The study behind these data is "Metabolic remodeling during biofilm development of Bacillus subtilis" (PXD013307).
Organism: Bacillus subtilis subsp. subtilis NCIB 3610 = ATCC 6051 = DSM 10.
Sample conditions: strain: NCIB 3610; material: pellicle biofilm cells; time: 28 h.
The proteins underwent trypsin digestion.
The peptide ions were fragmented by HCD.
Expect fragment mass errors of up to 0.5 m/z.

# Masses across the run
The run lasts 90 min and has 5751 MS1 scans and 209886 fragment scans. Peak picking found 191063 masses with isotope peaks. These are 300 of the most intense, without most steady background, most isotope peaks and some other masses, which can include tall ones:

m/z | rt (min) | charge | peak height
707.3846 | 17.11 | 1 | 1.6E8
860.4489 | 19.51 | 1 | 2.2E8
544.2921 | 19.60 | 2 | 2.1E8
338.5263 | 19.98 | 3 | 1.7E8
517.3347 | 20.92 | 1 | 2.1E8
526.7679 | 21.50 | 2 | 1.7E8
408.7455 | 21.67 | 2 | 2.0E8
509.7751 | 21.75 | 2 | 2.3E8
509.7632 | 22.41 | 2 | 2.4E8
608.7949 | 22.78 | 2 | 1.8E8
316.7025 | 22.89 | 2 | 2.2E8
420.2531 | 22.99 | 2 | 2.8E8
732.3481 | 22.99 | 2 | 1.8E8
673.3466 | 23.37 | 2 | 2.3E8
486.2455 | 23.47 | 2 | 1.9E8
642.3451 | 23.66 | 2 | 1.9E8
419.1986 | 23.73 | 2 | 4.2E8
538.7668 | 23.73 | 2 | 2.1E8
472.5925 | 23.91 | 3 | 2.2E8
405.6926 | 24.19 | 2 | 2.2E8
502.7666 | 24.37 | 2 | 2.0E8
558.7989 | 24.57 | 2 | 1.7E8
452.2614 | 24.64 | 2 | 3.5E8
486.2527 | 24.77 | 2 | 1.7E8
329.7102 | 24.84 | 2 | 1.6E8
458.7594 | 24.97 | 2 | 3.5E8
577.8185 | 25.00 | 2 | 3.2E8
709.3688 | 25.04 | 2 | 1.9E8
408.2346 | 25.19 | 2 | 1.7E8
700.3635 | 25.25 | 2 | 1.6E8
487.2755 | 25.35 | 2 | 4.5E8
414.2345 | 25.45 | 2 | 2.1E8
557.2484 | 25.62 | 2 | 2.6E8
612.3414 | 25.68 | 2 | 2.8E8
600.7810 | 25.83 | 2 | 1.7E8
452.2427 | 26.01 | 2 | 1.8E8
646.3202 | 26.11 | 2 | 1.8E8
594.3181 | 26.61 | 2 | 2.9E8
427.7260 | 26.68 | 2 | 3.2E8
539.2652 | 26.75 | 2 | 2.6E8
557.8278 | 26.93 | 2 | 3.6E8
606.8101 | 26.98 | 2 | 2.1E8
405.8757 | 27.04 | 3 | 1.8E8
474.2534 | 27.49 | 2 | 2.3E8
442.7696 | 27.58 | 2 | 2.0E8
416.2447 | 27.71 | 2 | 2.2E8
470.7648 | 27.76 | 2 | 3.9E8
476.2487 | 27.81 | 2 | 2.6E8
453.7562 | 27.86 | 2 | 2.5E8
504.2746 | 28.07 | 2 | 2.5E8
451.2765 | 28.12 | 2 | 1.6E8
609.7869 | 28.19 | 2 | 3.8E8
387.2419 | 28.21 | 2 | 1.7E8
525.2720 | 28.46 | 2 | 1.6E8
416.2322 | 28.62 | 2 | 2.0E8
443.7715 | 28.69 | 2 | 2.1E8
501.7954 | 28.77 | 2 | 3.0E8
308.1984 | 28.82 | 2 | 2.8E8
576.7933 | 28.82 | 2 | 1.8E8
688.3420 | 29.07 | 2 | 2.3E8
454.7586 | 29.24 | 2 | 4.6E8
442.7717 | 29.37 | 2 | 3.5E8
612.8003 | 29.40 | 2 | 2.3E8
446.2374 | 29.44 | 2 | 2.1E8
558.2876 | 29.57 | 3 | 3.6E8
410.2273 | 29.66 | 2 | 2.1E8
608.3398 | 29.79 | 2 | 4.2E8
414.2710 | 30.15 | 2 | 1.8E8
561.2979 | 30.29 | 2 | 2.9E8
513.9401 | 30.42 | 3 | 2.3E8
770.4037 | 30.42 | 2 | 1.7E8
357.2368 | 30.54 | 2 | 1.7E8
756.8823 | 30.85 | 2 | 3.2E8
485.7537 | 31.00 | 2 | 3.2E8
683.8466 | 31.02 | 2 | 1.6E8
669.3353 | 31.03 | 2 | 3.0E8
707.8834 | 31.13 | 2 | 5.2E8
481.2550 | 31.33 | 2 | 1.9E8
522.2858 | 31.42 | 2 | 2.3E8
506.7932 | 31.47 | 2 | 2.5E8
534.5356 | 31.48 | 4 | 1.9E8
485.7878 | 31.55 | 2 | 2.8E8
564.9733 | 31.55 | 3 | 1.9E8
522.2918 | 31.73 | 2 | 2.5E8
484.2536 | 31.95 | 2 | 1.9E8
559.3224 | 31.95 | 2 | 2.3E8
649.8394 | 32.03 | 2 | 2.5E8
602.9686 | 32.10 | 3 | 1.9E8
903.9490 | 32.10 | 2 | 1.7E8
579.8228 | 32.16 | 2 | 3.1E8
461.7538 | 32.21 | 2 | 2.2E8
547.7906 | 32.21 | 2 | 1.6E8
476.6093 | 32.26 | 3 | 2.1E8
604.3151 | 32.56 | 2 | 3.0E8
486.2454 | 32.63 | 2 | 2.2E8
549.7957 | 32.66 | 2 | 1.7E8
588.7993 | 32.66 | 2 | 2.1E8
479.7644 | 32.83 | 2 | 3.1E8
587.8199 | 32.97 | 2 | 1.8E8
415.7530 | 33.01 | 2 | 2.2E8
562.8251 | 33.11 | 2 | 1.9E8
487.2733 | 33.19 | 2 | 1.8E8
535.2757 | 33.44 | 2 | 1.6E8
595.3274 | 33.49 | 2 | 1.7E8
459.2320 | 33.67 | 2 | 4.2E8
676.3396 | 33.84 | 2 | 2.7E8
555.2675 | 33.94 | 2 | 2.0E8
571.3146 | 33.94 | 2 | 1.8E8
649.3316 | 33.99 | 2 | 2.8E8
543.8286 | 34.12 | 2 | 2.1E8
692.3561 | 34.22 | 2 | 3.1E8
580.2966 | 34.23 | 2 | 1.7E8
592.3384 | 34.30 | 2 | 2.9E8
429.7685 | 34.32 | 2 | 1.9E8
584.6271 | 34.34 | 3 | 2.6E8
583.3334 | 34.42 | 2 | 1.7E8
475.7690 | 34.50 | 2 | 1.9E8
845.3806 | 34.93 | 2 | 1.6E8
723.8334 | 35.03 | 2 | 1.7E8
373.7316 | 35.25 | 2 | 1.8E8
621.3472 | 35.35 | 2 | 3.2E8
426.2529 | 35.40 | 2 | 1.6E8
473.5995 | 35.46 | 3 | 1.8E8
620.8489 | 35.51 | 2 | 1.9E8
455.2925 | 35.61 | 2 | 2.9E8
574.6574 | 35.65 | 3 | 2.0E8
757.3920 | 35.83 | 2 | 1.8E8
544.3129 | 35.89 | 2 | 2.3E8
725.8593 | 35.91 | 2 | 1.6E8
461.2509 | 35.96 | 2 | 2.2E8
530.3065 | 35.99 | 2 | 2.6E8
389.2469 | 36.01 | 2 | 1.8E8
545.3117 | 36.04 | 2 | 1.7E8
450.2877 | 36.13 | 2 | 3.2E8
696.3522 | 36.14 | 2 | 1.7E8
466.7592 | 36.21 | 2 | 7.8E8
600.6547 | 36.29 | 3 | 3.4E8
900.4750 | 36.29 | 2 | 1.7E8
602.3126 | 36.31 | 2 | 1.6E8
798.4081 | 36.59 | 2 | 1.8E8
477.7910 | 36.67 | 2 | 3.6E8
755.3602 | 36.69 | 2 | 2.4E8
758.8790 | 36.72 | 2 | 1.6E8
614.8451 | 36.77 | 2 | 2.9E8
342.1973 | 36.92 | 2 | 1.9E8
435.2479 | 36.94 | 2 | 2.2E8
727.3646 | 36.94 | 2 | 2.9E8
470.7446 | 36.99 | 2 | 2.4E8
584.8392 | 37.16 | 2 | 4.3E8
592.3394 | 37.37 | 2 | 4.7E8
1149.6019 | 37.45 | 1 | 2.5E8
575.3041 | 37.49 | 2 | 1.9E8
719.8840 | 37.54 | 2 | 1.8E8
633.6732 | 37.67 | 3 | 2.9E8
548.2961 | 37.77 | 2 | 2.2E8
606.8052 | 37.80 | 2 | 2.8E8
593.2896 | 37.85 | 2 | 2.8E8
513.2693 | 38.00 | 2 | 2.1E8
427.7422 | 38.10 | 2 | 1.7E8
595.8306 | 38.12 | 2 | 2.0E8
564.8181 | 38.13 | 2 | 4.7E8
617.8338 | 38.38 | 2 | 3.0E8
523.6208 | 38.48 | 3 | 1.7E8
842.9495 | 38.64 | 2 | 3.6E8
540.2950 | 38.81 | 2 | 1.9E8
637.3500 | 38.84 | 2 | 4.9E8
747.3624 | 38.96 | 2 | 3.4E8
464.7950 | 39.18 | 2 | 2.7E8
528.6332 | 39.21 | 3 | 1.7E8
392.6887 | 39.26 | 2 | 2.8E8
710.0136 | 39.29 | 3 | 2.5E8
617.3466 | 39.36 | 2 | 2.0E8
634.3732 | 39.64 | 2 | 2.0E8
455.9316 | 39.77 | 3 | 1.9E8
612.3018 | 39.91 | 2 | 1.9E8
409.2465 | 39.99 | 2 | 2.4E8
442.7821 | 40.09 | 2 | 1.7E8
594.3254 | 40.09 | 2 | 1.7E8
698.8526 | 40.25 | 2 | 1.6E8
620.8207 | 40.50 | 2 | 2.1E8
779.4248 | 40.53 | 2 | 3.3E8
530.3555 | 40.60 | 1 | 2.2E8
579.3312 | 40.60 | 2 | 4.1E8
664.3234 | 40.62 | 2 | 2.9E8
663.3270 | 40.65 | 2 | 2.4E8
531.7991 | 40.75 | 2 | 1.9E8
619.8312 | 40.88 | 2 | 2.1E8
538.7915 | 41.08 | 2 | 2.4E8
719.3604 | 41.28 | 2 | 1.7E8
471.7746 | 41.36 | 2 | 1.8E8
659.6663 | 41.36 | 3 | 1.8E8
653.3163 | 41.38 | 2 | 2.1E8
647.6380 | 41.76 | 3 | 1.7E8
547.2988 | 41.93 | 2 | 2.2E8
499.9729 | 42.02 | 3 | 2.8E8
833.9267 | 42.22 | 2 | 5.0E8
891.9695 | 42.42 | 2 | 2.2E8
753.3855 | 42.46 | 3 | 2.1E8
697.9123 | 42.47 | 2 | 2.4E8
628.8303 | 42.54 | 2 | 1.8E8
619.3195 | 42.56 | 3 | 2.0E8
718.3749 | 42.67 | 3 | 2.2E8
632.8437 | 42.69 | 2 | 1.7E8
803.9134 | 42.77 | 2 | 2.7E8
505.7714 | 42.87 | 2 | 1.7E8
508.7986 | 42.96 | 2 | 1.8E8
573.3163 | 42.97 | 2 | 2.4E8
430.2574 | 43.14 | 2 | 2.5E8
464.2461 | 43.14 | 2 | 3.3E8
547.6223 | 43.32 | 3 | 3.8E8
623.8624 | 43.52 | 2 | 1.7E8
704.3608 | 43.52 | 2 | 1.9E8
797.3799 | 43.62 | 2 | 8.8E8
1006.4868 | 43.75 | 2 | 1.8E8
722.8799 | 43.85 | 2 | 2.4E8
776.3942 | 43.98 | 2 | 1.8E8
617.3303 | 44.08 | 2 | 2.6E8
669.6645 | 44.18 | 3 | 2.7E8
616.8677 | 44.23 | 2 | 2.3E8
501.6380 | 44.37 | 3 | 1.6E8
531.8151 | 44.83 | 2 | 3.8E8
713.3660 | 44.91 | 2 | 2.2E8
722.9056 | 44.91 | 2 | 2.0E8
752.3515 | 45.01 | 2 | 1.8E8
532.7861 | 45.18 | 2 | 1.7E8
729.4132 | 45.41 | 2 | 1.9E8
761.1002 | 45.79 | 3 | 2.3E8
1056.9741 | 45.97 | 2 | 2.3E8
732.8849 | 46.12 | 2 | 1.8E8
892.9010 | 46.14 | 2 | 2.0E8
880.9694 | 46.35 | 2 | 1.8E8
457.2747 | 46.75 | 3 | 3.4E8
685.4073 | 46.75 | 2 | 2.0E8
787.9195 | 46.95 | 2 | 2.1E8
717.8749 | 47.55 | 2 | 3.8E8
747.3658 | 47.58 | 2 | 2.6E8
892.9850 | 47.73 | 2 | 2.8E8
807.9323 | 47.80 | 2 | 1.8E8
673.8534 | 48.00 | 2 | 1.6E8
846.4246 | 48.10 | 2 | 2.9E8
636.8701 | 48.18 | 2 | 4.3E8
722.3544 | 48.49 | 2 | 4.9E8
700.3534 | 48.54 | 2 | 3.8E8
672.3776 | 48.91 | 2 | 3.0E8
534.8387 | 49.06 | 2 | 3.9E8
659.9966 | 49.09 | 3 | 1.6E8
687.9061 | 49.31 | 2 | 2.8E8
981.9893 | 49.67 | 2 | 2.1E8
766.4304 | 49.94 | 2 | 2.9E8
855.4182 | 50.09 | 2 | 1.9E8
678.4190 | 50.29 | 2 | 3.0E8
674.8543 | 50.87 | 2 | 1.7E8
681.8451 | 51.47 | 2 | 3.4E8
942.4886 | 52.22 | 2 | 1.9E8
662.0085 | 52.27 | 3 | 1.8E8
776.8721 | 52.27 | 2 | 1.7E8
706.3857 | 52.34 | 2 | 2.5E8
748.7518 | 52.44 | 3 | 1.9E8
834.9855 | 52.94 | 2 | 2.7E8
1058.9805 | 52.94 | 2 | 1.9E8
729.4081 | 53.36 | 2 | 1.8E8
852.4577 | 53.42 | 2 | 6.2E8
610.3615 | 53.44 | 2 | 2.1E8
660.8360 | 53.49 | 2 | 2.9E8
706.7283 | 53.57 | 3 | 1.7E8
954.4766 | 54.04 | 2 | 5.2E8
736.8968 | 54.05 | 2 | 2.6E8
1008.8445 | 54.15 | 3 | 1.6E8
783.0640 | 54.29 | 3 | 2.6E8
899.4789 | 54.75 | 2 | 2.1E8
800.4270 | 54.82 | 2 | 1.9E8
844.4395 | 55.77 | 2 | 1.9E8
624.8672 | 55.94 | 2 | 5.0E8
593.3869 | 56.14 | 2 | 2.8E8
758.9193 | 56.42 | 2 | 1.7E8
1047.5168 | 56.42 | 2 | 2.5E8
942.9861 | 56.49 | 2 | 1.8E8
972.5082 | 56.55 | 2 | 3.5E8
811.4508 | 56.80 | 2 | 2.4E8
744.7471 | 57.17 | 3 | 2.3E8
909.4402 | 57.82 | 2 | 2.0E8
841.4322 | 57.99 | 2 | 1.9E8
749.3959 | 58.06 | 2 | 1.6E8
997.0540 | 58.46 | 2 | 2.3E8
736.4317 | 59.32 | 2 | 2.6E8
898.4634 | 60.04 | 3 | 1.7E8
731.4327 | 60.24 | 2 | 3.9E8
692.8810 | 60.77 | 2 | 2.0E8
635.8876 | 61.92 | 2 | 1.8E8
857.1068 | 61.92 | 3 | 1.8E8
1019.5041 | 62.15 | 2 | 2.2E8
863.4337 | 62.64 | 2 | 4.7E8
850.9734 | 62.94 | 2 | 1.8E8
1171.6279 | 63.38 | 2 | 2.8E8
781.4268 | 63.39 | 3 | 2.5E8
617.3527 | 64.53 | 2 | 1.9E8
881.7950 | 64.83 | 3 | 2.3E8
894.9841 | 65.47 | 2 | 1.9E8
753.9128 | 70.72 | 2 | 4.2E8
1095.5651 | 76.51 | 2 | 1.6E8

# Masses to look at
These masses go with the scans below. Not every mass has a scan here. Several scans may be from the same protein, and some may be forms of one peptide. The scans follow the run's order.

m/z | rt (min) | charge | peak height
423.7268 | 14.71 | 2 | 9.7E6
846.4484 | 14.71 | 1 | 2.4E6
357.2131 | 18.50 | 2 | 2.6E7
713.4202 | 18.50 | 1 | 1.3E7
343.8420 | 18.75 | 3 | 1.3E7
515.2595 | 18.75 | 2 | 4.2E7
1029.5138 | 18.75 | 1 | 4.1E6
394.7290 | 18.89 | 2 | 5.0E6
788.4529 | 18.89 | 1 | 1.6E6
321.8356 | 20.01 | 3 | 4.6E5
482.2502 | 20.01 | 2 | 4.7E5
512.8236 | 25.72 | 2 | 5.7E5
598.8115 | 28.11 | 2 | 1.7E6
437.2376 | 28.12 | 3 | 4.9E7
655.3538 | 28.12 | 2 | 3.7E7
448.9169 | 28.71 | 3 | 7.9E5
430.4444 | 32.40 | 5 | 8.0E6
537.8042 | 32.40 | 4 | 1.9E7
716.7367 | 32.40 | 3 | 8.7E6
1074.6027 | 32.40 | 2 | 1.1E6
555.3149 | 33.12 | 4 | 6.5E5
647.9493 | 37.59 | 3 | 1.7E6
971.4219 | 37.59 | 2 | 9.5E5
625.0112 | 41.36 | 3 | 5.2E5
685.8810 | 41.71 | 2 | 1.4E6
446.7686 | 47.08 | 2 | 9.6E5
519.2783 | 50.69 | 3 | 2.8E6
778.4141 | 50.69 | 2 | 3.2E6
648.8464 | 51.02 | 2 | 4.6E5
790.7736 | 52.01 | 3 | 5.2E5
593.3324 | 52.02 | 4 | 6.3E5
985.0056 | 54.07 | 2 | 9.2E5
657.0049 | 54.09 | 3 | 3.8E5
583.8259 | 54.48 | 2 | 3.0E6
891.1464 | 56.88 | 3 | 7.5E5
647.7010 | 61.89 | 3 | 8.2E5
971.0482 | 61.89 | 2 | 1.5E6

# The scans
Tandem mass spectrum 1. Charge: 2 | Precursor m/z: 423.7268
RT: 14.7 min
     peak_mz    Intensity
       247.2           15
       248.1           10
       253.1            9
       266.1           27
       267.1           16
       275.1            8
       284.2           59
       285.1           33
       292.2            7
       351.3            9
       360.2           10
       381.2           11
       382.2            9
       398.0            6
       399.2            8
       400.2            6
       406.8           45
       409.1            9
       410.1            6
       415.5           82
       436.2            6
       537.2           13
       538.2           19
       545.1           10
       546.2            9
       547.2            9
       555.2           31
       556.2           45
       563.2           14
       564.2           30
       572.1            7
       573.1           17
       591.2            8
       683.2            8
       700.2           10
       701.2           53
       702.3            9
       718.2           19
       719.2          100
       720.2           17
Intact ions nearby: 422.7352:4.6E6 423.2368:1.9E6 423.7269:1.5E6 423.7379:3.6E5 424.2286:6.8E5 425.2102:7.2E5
Explained peaks:
- 284.2: y2
- 399.2: y3
- 555.2: y5
- 718.2: y6
- 292.2: b2
- 563.2: b5
- 700.2: b6
- 266.1: y2-H2O
- 537.2: y5-H2O
- 538.2: y5-NH3
- 275.1: b2-NH3
- 545.1: b5-H2O
- 683.2: b6-NH3
Shortlist:
* KYGVDHK [99%]
Source protein: NADH dehydrogenase-like protein YjlD (yjlD, P80861)

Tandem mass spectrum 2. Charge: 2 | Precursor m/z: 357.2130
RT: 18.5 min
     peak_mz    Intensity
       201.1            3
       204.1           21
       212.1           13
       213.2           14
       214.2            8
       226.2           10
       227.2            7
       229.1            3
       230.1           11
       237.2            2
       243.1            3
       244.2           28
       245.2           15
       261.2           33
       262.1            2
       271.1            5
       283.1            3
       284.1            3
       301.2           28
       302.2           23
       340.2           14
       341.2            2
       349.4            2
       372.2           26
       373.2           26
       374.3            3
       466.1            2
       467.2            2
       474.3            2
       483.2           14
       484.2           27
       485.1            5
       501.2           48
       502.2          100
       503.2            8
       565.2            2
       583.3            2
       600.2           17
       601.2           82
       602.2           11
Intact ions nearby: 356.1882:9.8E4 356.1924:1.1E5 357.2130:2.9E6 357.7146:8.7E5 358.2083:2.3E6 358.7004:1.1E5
Explained peaks:
- 244.2: y2
- 301.2: y3
- 372.2: y4
- 501.2: y5
- 213.2: b2
- 226.2: y2-H2O
- 283.1: y3-H2O
- 284.1: y3-NH3
- 484.2: y5-NH3
- 485.1: y5-NH3 isotope
Shortlist:
* LVEAGPK [99%]
Source protein: NADH dehydrogenase-like protein YjlD (yjlD, P80861)

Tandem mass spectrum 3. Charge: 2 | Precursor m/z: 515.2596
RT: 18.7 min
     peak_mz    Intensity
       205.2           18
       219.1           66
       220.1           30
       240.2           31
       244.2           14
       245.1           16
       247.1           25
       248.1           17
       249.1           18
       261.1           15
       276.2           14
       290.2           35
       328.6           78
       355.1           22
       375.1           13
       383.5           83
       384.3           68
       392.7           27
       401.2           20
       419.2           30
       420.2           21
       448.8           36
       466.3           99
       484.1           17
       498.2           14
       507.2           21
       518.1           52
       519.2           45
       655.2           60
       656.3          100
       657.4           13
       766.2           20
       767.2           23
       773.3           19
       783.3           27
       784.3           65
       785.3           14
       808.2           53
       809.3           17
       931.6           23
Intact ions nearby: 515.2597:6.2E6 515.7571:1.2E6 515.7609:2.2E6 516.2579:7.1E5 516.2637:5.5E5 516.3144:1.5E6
Explained peaks:
- 290.2: y2
- 419.2: y3
- 518.1: y4
- 655.2: y5
- 328.6: y5++
- 783.3: y6
- 247.1: b2
- 375.1: b3
- 401.2: y3-H2O
- 766.2: y6-NH3
- 219.1: a2
Shortlist:
* VFQHVEDR [99%]
Source protein: NADH dehydrogenase-like protein YjlD (yjlD, P80861)

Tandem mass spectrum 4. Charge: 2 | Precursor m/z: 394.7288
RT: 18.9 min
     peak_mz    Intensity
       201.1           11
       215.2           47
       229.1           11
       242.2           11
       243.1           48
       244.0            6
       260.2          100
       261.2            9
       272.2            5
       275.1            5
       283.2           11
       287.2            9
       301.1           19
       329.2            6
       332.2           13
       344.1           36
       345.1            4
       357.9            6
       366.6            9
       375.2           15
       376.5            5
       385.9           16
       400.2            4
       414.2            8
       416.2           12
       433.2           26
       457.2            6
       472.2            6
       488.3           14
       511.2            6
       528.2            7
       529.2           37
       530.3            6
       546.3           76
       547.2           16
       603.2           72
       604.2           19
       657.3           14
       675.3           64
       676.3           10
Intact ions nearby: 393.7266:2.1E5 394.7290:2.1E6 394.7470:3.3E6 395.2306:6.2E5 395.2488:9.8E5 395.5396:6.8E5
Explained peaks:
- 260.2: y2
- 375.2: y3
- 488.3: y4
- 603.2: y5
- 301.1: b3
- 414.2: b4
- 529.2: b5
- 242.2: y2-H2O
- 243.1: y2-NH3
- 283.2: b3-H2O
- 511.2: b5-H2O
- 385.9: precursor-H2O++
- 530.3: b5 isotope
- 604.2: y5 isotope
Shortlist:
* GKDIDLK [90%]
Source protein: NADH dehydrogenase-like protein YjlD (yjlD, P80861)

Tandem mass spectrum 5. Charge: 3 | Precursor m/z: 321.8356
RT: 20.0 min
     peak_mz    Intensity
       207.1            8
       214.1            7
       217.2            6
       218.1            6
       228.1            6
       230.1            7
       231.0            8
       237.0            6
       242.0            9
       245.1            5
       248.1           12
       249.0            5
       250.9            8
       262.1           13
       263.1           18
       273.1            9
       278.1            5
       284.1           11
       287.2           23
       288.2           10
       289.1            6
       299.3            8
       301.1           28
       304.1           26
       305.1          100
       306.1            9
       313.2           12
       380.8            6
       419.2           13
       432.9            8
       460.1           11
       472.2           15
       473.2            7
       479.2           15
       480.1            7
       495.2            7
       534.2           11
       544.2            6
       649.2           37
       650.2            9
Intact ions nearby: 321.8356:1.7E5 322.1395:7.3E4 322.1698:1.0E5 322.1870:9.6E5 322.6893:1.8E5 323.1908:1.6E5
Explained peaks:
- 419.2: y3
- 534.2: y4
- 649.2: y5
- 432.9: y7++
- 273.1: b5++
- 287.2: a3
- 650.2: y5 isotope
Shortlist:
* VSKDDIMR [99%]
Source protein: Uncharacterized protein YdeM (ydeM, P96670)

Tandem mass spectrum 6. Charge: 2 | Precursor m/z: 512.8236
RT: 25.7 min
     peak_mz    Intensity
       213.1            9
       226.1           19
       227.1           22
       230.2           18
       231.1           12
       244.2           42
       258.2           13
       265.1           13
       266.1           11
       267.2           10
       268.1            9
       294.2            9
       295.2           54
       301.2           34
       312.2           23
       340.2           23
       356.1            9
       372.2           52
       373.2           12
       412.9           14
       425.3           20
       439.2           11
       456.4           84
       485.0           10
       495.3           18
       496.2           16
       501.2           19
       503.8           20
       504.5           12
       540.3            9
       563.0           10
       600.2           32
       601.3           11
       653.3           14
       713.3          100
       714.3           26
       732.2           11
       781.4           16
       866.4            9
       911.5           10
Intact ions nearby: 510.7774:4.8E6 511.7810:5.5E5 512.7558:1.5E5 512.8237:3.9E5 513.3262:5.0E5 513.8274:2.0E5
Compared with scan 2, the neutral mass is about 311.22 Da heavier. The peaks in common include scan 2's y2, y3, y4 and y5.
Explained peaks:
- 244.2: y2
- 301.2: y3
- 372.2: y4
- 501.2: y5
- 600.2: y6
- 713.3: y7
- 911.5: y8
- 456.4: y8++
- 312.2: b2
- 425.3: b3
- 653.3: b5
- 781.4: b7
- 226.1: y2-H2O
- 294.2: b2-H2O
- 295.2: b2-NH3
- 503.8: precursor-H2O++
- 373.2: y4 isotope
- 601.3: y6 isotope
- 714.3: y7 isotope
Shortlist:
* LK(but)LVEAGPK [90%]
Source protein: NADH dehydrogenase-like protein YjlD (yjlD, P80861)

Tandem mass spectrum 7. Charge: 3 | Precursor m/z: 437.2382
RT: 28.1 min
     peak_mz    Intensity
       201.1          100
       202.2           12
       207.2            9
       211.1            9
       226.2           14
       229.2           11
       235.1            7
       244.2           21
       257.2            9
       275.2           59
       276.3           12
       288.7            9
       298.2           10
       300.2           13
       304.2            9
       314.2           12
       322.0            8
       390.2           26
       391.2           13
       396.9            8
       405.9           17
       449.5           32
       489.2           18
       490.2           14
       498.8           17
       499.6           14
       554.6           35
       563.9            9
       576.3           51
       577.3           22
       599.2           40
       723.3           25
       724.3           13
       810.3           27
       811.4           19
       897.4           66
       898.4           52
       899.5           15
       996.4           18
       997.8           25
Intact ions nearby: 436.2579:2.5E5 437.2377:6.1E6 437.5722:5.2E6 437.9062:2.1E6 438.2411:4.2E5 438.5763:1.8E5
Explained peaks:
- 275.2: y2
- 390.2: y3
- 489.2: y4
- 576.3: y5
- 288.7: y5++
- 723.3: y6
- 810.3: y7
- 405.9: y7++
- 897.4: y8
- 449.5: y8++
- 996.4: y9
- 498.8: y9++
- 599.2: y11++
- 314.2: b3
- 207.2: b4++
- 257.2: y2-H2O
- 396.9: y7-H2O++
- 577.3: y5 isotope
- 724.3: y6 isotope
Shortlist:
* IAEVSSFSVDKK [99%]
Source protein: NADH dehydrogenase-like protein YjlD (yjlD, P80861)

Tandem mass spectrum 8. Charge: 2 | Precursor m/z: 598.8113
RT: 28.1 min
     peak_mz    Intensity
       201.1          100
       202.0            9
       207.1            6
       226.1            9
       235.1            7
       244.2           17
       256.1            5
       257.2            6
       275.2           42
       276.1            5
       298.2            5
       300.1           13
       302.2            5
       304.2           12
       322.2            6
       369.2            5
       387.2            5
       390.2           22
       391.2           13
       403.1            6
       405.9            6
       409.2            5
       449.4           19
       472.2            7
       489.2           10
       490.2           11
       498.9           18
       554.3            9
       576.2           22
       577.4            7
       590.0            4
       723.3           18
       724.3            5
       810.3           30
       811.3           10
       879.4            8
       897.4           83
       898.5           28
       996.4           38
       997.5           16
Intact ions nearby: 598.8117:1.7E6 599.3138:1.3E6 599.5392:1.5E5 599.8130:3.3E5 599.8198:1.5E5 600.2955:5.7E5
Compared with scan 7, this peptide measures about 113.08 Da lighter. The two peak together, so the shorter may have broken off the longer in the ion source. Recurring here: scan 7's y5, y6, y7, y7++, y8, y8++, y9 and y9++. Shifted by that mass: scan 7's b3 to 201.1 (b2 here).
Explained peaks:
- 275.2: y2
- 390.2: y3
- 489.2: y4
- 576.2: y5
- 723.3: y6
- 810.3: y7
- 405.9: y7++
- 897.4: y8
- 449.4: y8++
- 996.4: y9
- 498.9: y9++
- 201.1: b2
- 300.1: b3
- 387.2: b4
- 257.2: y2-H2O
- 472.2: y4-NH3
- 879.4: y8-H2O
- 554.3: y10-H2O++
- 369.2: b4-H2O
- 577.4: y5 isotope
- 724.3: y6 isotope
- 811.3: y7 isotope
- 898.5: y8 isotope
- 997.5: y9 isotope
Shortlist:
* AEVSSFSVDKK [99%]
Source protein: NADH dehydrogenase-like protein YjlD (yjlD, P80861)

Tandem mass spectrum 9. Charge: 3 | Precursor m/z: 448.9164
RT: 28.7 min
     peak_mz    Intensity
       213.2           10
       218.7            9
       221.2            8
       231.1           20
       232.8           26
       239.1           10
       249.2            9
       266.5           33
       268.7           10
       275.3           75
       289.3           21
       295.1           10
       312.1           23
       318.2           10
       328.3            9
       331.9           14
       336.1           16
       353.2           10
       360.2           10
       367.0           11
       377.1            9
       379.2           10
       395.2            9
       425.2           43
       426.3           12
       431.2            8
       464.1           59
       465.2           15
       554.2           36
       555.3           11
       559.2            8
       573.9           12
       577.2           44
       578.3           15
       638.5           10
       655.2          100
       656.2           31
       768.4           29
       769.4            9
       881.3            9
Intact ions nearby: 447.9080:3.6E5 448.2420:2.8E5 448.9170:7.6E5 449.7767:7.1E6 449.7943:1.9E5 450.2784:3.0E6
Explained peaks:
- 312.1: y2
- 425.2: y3
- 554.2: y4
- 655.2: y5
- 328.3: y5++
- 768.4: y6
- 573.9: y9++
- 336.1: b3
- 464.1: b4
- 232.8: b4++
- 577.2: b5
- 289.3: b5++
- 318.2: b3-H2O
- 559.2: b5-H2O
- 213.2: y3++ or y5-H2O+++
- 426.3: y3 isotope
- 465.2: b4 isotope
- 555.3: y4 isotope
- 578.3: b5 isotope
- 656.2: y5 isotope
- 769.4: y6 isotope
Shortlist:
* PTHQIITELHR [99%]
Source protein: NADH dehydrogenase-like protein YjlD (yjlD, P80861)

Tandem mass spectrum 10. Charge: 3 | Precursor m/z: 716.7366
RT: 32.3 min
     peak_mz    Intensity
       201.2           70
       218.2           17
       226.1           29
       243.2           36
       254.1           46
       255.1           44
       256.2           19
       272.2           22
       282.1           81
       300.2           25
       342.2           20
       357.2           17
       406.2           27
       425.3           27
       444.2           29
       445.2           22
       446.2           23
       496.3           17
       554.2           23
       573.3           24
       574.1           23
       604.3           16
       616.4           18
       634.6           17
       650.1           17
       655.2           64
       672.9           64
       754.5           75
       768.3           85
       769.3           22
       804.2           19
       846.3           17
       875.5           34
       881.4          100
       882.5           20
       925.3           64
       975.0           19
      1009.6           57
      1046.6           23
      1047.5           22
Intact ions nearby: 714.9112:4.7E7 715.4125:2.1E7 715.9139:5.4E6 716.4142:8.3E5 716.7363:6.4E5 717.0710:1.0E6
Compared with scan 9, this peptide measures about 803.46 Da heavier. Shared peaks include scan 9's y3, y4, y5 and y6. Shifted by that mass, divided by the ion's charge: scan 9's b4++ to 634.6 (b11++ here).
Explained peaks:
- 425.3: y3
- 554.2: y4
- 655.2: y5
- 768.3: y6
- 881.4: y7
- 1009.6: y8
- 672.9: y11++
- 754.5: y12++
- 875.5: y14++
- 925.3: y15++
- 975.0: y16++
- 650.1: y16+++
- 201.2: b2
- 300.2: b3
- 804.2: b7
- 634.6: b11++
- 282.1: b3-H2O
- 272.2: a3
- 769.3: y6 isotope
- 882.5: y7 isotope
Shortlist:
* VTVVNKYPTHQIITELHR [99%]
Source protein: NADH dehydrogenase-like protein YjlD (yjlD, P80861)

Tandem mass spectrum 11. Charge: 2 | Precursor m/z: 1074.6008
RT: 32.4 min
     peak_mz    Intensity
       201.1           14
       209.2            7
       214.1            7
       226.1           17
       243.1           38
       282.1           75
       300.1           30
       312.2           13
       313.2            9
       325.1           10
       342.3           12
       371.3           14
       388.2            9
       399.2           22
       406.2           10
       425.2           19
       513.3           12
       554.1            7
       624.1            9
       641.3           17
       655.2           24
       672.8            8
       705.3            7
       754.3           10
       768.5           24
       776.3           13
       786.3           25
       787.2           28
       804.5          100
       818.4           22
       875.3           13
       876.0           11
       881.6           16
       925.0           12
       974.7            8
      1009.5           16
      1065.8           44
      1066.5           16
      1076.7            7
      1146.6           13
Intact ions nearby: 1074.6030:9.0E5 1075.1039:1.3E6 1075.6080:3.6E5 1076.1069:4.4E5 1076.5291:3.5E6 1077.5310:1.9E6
Same neutral mass as scan 10, at another charge and at about the same time. Recurring here: that scan's y4, y5, y6, y7, y8, y11++, y12++ and y15++.
Explained peaks:
- 312.2: y2
- 425.2: y3
- 554.1: y4
- 655.2: y5
- 768.5: y6
- 881.6: y7
- 1009.5: y8
- 1146.6: y9
- 672.8: y11++
- 754.3: y12++
- 818.4: y13++
- 925.0: y15++
- 201.1: b2
- 300.1: b3
- 399.2: b4
- 513.3: b5
- 641.3: b6
- 804.5: b7
- 282.1: b3-H2O
- 786.3: b7-H2O
- 371.3: a4
- 776.3: a7
- 1065.8: precursor-H2O++
Shortlist:
* VTVVNKYPTHQIITELHR [99%]
Source protein: NADH dehydrogenase-like protein YjlD (yjlD, P80861)

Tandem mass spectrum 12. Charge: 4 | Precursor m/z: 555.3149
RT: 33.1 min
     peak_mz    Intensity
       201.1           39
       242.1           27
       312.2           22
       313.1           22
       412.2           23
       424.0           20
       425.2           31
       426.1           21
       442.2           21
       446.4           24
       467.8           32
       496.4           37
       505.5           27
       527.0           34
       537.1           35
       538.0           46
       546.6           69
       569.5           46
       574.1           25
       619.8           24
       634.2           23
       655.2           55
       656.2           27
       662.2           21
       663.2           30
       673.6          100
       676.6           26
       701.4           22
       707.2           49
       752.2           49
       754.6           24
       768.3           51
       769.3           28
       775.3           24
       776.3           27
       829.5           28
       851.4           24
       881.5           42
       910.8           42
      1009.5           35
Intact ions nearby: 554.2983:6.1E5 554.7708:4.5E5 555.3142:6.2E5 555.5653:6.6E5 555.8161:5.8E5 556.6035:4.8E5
Relative to scan 10, this peptide measures about 70.04 Da heavier. Shared peaks include that scan's b2, y3, y5, y6, y7, y8 and y12++. Moved by the same mass, divided by the ion's charge: that scan's y14++ to 910.8, y16+++ to 673.6.
Explained peaks:
- 312.2: y2
- 425.2: y3
- 655.2: y5
- 768.3: y6
- 881.5: y7
- 1009.5: y8
- 574.1: y9++
- 754.6: y12++
- 569.5: y13+++
- 910.8: y14++
- 673.6: y16+++
- 707.2: y17+++
- 201.1: b2
- 656.2: y5 isotope
- 769.3: y6 isotope
Shortlist:
* VTVVNK(but)YPTHQIITELHR [80%]
Source protein: NADH dehydrogenase-like protein YjlD (yjlD, P80861), if the peptide is right

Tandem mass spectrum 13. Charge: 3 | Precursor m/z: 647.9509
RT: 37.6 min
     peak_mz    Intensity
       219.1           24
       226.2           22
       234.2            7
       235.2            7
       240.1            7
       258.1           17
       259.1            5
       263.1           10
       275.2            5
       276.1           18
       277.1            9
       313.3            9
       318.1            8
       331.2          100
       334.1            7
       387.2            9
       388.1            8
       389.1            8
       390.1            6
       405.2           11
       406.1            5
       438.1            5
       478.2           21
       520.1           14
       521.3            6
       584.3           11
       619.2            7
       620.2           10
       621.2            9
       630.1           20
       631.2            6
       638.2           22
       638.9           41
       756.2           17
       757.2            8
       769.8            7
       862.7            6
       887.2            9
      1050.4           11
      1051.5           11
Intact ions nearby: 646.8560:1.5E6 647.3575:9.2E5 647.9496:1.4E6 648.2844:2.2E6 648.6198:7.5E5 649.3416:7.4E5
Explained peaks:
- 520.1: y4
- 619.2: y5
- 756.2: y6
- 1050.4: y8
- 638.2: y10++
- 219.1: b2
- 334.1: b6++
- 258.1: b3-H2O or y2-H2O
- 276.1: y2 or b3
- 387.2: b4-H2O or y3-H2O
- 405.2: y3 or b4
- 521.3: y4 isotope
- 757.2: y6 isotope
Shortlist:
* FAGEFDPQYMHVDEEK [99%]
Source protein: Uncharacterized protein YdeM (ydeM, P96670)

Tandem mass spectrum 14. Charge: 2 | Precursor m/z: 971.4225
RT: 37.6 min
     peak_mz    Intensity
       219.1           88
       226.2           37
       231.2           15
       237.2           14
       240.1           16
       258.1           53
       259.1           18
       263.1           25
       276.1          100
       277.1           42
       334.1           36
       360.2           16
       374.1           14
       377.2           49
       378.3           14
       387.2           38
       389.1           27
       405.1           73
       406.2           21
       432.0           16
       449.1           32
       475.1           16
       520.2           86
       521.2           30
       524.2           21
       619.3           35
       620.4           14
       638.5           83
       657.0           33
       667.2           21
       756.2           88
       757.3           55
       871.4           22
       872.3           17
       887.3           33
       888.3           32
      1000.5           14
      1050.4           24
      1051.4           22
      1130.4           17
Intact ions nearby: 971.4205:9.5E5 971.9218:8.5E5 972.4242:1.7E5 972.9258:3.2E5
Same neutral mass as scan 13, in a different charge state and at about the same time. Recurring here: scan 13's b2, y4, y5, y6, y8 and y10++.
Explained peaks:
- 520.2: y4
- 619.3: y5
- 756.2: y6
- 887.3: y7
- 1050.4: y8
- 638.5: y10++
- 219.1: b2
- 667.2: b6
- 258.1: b3-H2O
- 387.2: b4-H2O
- 524.2: a5
- 276.1: y2 or b3
- 405.1: b4 or y3
- 521.2: y4 isotope
- 620.4: y5 isotope
- 757.3: y6 isotope
Shortlist:
* FAGEFDPQYMHVDEEK [99%]
Source protein: Uncharacterized protein YdeM (ydeM, P96670)

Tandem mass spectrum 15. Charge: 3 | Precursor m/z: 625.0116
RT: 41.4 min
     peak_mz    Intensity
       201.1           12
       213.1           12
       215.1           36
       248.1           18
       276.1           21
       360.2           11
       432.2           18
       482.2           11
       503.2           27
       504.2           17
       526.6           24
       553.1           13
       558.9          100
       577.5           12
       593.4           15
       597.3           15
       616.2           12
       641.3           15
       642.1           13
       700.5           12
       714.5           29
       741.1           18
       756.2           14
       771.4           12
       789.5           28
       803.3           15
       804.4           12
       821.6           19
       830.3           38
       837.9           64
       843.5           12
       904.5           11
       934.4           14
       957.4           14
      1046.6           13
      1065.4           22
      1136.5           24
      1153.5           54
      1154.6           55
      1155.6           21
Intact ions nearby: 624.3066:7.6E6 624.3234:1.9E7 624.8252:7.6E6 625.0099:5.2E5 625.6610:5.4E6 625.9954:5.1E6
Explained peaks:
- 432.2: y4
- 503.2: y5
- 616.2: y6
- 843.5: y9
- 957.4: y10
- 1153.5: y12
- 577.5: y12++
- 641.3: y13++
- 830.3: y16++
- 215.1: b2
- 558.9: b10++
- 821.6: b16++
- 1136.5: y12-NH3
Shortlist:
* TLETFKPVNSGT(-h2o)LASLGR [70%]
* TLETFKPVNS(-h2o)GTLASLGR [15%]
Source protein: NADH dehydrogenase-like protein YjlD (yjlD, P80861)

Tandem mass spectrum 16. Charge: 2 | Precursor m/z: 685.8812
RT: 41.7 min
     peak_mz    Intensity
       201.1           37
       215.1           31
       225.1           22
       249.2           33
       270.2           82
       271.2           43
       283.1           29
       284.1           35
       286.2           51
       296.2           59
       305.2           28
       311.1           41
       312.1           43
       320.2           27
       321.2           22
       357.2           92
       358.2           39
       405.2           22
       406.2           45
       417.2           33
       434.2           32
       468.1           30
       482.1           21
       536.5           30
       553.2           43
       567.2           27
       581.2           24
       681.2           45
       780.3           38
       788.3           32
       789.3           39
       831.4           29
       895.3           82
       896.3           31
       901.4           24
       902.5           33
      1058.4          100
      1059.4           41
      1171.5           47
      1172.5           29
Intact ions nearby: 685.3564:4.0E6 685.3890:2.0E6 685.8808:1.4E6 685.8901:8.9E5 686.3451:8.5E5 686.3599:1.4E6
Explained peaks:
- 788.3: y8
- 901.4: y9
- 286.2: b3
- 357.2: y3 or b4
Shortlist:
* DAVAIIGAN(deam)STPLK [35%]
Source protein: NADH dehydrogenase-like protein YjlD (yjlD, P80861), if the peptide is right

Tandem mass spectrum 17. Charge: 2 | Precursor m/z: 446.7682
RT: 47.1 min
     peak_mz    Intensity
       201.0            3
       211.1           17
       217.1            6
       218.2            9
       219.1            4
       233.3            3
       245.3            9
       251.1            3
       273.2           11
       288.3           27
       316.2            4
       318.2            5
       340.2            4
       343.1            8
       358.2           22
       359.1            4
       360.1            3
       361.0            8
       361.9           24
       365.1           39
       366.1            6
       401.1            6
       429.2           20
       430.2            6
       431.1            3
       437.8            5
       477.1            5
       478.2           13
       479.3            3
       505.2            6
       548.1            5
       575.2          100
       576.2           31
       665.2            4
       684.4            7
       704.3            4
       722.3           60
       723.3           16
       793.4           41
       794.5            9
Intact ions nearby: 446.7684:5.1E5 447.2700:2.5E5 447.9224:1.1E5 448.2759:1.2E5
Explained peaks:
- 218.2: y2
- 365.1: y3
- 478.2: y4
- 575.2: y5
- 288.3: y5++
- 722.3: y6
- 361.9: y6++
- 793.4: y7
- 318.2: b3
- 201.0: y2-NH3
- 704.3: y6-H2O
- 437.8: precursor-H2O++
- 366.1: y3 isotope
- 479.3: y4 isotope
- 576.2: y5 isotope
- 723.3: y6 isotope
- 794.5: y7 isotope
Shortlist:
* VAFPIFAK [95%]
Source protein: Teichuronic acid biosynthesis protein TuaB (tuaB, O32273)

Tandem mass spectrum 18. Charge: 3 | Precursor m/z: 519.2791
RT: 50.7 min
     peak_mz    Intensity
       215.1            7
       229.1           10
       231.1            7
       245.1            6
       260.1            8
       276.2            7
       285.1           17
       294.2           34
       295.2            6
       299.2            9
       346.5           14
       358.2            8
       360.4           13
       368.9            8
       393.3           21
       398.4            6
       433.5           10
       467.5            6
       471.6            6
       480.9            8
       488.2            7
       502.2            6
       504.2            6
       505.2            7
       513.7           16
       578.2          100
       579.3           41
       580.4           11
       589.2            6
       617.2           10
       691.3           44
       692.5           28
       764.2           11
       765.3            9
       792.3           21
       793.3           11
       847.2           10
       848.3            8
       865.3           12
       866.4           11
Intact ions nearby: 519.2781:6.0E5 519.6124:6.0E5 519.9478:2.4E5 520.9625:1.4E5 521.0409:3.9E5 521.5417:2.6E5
Explained peaks:
- 294.2: y2
- 393.3: y3
- 578.2: y5
- 691.3: y6
- 346.5: y6++
- 792.3: y7
- 260.1: b2
- 488.2: b4
- 617.2: b5
- 764.2: b6
- 865.3: b7
- 433.5: b7++
- 276.2: y2-H2O
- 504.2: y4-NH3
- 847.2: b7-H2O
- 589.2: a5
- 579.3: y5 isotope
- 793.3: y7 isotope
Shortlist:
* MKLDEFTIGQVFK [99%]
Source protein: Uncharacterized protein YdeM (ydeM, P96670)

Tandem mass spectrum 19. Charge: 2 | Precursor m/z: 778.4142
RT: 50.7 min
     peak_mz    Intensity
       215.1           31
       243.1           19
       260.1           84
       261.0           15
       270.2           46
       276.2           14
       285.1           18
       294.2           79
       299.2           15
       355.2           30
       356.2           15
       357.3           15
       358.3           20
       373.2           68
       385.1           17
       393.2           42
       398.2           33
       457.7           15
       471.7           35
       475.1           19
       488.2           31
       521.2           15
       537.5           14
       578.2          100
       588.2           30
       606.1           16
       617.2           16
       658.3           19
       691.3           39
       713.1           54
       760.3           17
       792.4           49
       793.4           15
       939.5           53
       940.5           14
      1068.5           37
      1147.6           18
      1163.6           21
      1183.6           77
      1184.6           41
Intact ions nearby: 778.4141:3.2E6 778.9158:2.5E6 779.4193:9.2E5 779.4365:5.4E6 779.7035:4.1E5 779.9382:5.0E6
The same neutral mass as scan 18, in a different charge state and at about the same time. Shared peaks include that scan's b2, b4, b5, y2, y3, y5, y6 and y7.
Explained peaks:
- 294.2: y2
- 393.2: y3
- 521.2: y4
- 578.2: y5
- 691.3: y6
- 792.4: y7
- 939.5: y8
- 1068.5: y9
- 1183.6: y10
- 713.1: y12++
- 260.1: b2
- 373.2: b3
- 488.2: b4
- 617.2: b5
- 1163.6: b10
- 276.2: y2-H2O
- 243.1: b2-NH3
- 355.2: b3-H2O
- 793.4: y7 isotope
- 940.5: y8 isotope
- 1184.6: y10 isotope
Shortlist:
* MKLDEFTIGQVFK [99%]
Source protein: Uncharacterized protein YdeM (ydeM, P96670)

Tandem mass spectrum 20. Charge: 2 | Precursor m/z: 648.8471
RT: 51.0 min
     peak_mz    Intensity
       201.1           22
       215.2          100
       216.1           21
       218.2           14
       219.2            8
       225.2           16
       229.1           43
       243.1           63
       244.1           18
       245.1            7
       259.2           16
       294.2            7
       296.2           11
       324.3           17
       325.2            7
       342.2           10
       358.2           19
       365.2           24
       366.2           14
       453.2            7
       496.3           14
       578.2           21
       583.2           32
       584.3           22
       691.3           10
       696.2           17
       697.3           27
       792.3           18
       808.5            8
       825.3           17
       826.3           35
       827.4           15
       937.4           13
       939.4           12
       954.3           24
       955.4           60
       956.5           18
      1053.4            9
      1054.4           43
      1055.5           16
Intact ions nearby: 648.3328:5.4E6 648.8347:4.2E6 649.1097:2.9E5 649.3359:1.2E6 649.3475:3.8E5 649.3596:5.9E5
Relative to scan 19, the neutral mass is about 259.13 Da lighter. Shared peaks include scan 19's y2, y5, y6, y7 and y8. Shifted by that mass: that scan's b4 to 229.1 (b2 here), b5 to 358.2 (b3 here).
Explained peaks:
- 294.2: y2
- 578.2: y5
- 691.3: y6
- 792.3: y7
- 939.4: y8
- 229.1: b2
- 358.2: b3
- 583.2: y10-H2O++
- 201.1: a2
Shortlist:
* LDEFTIGQVFK [99%]
Source protein: Uncharacterized protein YdeM (ydeM, P96670)

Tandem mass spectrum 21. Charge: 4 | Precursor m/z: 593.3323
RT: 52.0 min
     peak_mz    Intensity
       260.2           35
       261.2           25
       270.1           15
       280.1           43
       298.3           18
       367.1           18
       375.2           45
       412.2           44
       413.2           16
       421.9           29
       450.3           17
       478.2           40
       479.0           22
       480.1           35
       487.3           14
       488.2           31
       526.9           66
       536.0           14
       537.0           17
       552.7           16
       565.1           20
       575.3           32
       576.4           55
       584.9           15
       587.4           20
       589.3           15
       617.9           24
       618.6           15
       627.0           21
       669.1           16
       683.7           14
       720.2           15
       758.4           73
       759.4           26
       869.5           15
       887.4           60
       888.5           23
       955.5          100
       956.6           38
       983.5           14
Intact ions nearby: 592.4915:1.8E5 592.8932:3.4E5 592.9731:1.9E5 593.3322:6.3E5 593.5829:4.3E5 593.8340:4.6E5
Explained peaks:
- 260.2: y2
- 375.2: y3
- 488.2: y4
- 587.4: y5
- 758.4: y7
- 887.4: y8
- 589.3: b5
- 487.3: b9++
- 536.0: b10++
- 869.5: y8-H2O
- 955.5: b9-H2O
- 576.4: b11-H2O++
- 627.0: b12-H2O++
- 759.4: y7 isotope
- 888.5: y8 isotope
- 956.6: b9-H2O isotope
Shortlist:
* RGVEFLTGLPVTNVEGNVIDLK [90%]
Source protein: NADH dehydrogenase-like protein YjlD (yjlD, P80861)

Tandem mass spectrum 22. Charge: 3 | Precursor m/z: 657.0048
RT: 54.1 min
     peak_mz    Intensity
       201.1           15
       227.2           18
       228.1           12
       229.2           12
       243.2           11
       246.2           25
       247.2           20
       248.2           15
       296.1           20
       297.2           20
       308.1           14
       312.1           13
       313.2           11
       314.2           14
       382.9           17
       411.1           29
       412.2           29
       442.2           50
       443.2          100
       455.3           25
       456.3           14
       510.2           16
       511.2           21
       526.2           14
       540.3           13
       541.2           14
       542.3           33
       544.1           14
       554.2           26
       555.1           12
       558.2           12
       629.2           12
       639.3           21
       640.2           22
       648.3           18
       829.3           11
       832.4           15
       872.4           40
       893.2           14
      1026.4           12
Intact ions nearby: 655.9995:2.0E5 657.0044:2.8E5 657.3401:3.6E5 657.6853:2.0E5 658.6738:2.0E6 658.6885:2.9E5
Explained peaks:
- 411.1: y3
- 540.3: y4
- 1026.4: y8
- 227.2: b2
- 296.1: a3
Shortlist:
* ILPPLFVYDEQNEYTK [90%]
Source protein: Probable RNA methyltransferase YabB (yabB, P37543)

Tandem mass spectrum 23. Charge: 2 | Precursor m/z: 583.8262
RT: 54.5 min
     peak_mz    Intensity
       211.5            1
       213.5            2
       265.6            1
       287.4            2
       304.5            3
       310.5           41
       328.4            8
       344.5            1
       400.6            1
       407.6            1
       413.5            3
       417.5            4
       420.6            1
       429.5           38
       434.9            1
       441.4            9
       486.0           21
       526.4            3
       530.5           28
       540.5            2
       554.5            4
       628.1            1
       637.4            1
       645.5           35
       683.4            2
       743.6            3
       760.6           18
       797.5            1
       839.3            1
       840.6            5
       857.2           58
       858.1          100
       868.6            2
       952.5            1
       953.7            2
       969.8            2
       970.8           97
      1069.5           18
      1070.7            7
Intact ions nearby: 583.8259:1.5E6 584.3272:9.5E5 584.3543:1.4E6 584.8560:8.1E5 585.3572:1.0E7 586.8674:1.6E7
Explained peaks:
- 304.5: y2
- 417.5: y3
- 530.5: y4
- 645.5: y5
- 760.6: y6
- 857.2: y7
- 429.5: y7++
- 970.8: y8
- 486.0: y8++
- 1069.5: y9
- 310.5: b3
- 743.6: y6-NH3
- 840.6: y7-NH3
- 953.7: y8-NH3
- 526.4: y9-H2O++
- 1070.7: y9 isotope
Shortlist:
* PVLPDDLIER [99%]
Source protein: NADH dehydrogenase-like protein YjlD (yjlD, P80861)

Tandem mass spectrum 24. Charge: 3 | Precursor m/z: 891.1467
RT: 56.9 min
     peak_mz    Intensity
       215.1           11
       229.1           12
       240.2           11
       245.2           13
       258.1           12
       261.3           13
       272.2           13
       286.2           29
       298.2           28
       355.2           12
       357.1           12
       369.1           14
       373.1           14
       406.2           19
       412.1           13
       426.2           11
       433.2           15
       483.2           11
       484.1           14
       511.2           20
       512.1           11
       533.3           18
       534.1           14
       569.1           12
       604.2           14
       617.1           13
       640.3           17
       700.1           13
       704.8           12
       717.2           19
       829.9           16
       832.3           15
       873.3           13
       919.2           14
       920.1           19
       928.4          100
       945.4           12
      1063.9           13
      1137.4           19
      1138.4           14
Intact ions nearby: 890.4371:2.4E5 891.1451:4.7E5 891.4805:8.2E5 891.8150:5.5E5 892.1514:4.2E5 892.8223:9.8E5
Explained peaks:
- 406.2: y4
- 604.2: y5
- 717.2: y6
- 832.3: y7
- 945.4: y8
- 829.9: y15++
- 928.4: y17++
- 1063.9: y20++
- 286.2: b3
- 433.2: b4
- 258.1: a3
Shortlist:
* GVEFLTGLPVTNVEGNVIDLK(but)DGSK [35%]
Source protein: NADH dehydrogenase-like protein YjlD (yjlD, P80861), if the peptide is right

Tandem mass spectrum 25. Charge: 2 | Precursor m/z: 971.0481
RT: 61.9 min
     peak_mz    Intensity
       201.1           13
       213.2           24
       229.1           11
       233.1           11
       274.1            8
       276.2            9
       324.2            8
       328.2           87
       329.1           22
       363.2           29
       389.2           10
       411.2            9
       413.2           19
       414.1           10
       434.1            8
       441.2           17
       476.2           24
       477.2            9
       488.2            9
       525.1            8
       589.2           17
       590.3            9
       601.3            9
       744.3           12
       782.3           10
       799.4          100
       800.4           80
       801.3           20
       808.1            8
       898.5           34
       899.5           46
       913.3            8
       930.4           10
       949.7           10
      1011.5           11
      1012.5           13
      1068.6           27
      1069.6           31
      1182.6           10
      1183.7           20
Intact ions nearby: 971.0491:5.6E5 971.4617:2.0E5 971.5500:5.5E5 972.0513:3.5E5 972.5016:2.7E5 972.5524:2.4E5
Explained peaks:
- 276.2: y2
- 363.2: y3
- 476.2: y4
- 589.2: y5
- 799.4: y7
- 898.5: y8
- 1011.5: y9
- 1068.6: y10
- 1182.6: y11
- 213.2: b2
- 328.2: b3
- 441.2: b4
- 601.3: b5
- 930.4: b9
- 913.3: b9-NH3
- 413.2: a4
- 477.2: y4 isotope
Shortlist:
* IVDLC(cam)TGNGIVPLLLSTR [99%]
Source protein: Probable RNA methyltransferase YabB (yabB, P37543)

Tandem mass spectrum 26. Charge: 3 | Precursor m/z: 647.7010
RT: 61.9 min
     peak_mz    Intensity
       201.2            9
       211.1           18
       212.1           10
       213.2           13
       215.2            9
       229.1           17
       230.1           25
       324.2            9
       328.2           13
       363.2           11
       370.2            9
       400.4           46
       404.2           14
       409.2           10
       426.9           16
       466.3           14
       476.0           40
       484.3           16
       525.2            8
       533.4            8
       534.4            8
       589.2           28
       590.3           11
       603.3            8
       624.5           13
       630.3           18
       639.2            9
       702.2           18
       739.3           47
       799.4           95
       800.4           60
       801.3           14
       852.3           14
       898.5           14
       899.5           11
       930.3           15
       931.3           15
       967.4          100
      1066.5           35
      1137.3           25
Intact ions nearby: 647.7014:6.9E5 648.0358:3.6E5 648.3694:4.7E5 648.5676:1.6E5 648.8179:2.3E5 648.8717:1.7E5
Same neutral mass as scan 25, in a different charge state and at about the same time. Recurring here: that scan's b2, b3, b9, y3, y4, y5, y7 and y8.
Explained peaks:
- 363.2: y3
- 476.0: y4
- 589.2: y5
- 799.4: y7
- 400.4: y7++
- 898.5: y8
- 213.2: b2
- 328.2: b3
- 930.3: b9
- 702.2: b6 or y6
- 590.3: y5 isotope
- 800.4: y7 isotope
- 899.5: y8 isotope
Shortlist:
* IVDLC(cam)TGNGIVPLLLSTR [99%]
Source protein: Probable RNA methyltransferase YabB (yabB, P37543)

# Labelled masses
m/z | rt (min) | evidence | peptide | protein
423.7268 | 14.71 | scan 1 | KYGVDHK | yjlD
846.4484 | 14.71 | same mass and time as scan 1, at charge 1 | KYGVDHK | yjlD
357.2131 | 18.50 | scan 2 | LVEAGPK | yjlD
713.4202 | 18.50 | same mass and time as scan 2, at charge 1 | LVEAGPK | yjlD
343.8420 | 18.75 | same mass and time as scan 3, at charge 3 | VFQHVEDR | yjlD
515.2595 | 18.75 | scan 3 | VFQHVEDR | yjlD
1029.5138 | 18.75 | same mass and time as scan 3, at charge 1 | VFQHVEDR | yjlD
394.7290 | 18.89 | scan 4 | GKDIDLK | yjlD
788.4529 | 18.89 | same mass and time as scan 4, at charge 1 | GKDIDLK | yjlD
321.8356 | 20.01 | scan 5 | VSKDDIMR | ydeM
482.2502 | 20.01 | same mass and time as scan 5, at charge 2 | VSKDDIMR | ydeM
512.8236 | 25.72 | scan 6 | LK(but)LVEAGPK | yjlD
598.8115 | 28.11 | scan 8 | AEVSSFSVDKK | yjlD
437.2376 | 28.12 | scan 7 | IAEVSSFSVDKK | yjlD
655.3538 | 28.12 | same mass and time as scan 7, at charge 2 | IAEVSSFSVDKK | yjlD
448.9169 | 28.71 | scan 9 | PTHQIITELHR | yjlD
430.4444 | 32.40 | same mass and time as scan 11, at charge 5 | VTVVNKYPTHQIITELHR | yjlD
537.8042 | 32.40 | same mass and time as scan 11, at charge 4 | VTVVNKYPTHQIITELHR | yjlD
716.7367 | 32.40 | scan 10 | VTVVNKYPTHQIITELHR | yjlD
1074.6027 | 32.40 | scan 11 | VTVVNKYPTHQIITELHR | yjlD
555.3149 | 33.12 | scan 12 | VTVVNK(but)YPTHQIITELHR (uncertain) | yjlD, if the peptide is right
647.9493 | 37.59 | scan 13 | FAGEFDPQYMHVDEEK | ydeM
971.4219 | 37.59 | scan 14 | FAGEFDPQYMHVDEEK | ydeM
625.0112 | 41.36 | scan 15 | TLETFKPVNSGT(-h2o)LASLGR (site uncertain) | yjlD
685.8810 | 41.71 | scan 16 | DAVAIIGAN(deam)STPLK (only a guess) | yjlD, if the peptide is right
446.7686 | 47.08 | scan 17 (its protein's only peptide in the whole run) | VAFPIFAK | tuaB (rests on one peptide)
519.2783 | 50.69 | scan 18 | MKLDEFTIGQVFK | ydeM
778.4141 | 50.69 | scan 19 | MKLDEFTIGQVFK | ydeM
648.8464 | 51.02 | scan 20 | LDEFTIGQVFK | ydeM
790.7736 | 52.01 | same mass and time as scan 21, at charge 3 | RGVEFLTGLPVTNVEGNVIDLK | yjlD
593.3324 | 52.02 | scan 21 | RGVEFLTGLPVTNVEGNVIDLK | yjlD
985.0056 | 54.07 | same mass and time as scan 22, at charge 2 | ILPPLFVYDEQNEYTK | yabB
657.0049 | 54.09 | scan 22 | ILPPLFVYDEQNEYTK | yabB
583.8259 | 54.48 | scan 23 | PVLPDDLIER | yjlD
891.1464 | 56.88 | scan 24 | GVEFLTGLPVTNVEGNVIDLK(but)DGSK (only a guess) | yjlD, if the peptide is right
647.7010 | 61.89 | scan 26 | IVDLC(cam)TGNGIVPLLLSTR | yabB
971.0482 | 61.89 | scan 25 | IVDLC(cam)TGNGIVPLLLSTR | yabB

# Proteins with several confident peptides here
- Scans 1, 2, 3, 4, 6, 7, 8, 9, 10, 11, 15, 21 and 23: 12 peptides of NADH dehydrogenase-like protein YjlD (yjlD, P80861). These scans cover residues 32-49, 70-88, 135-142, 183-189, 193-201, 204-213, 221-242 and 333-350 of its 392 residues. Scans 12, 16 and 24 may belong here too.
- Scans 5, 13, 14, 18, 19 and 20: 4 peptides of Uncharacterized protein YdeM (ydeM, P96670). These scans cover residues 1-13 and 19-42 of its 141 residues.
- Scans 22, 25 and 26: 2 peptides of Probable RNA methyltransferase YabB (yabB, P37543). These scans cover residues 49-66 and 222-237 of its 247 residues.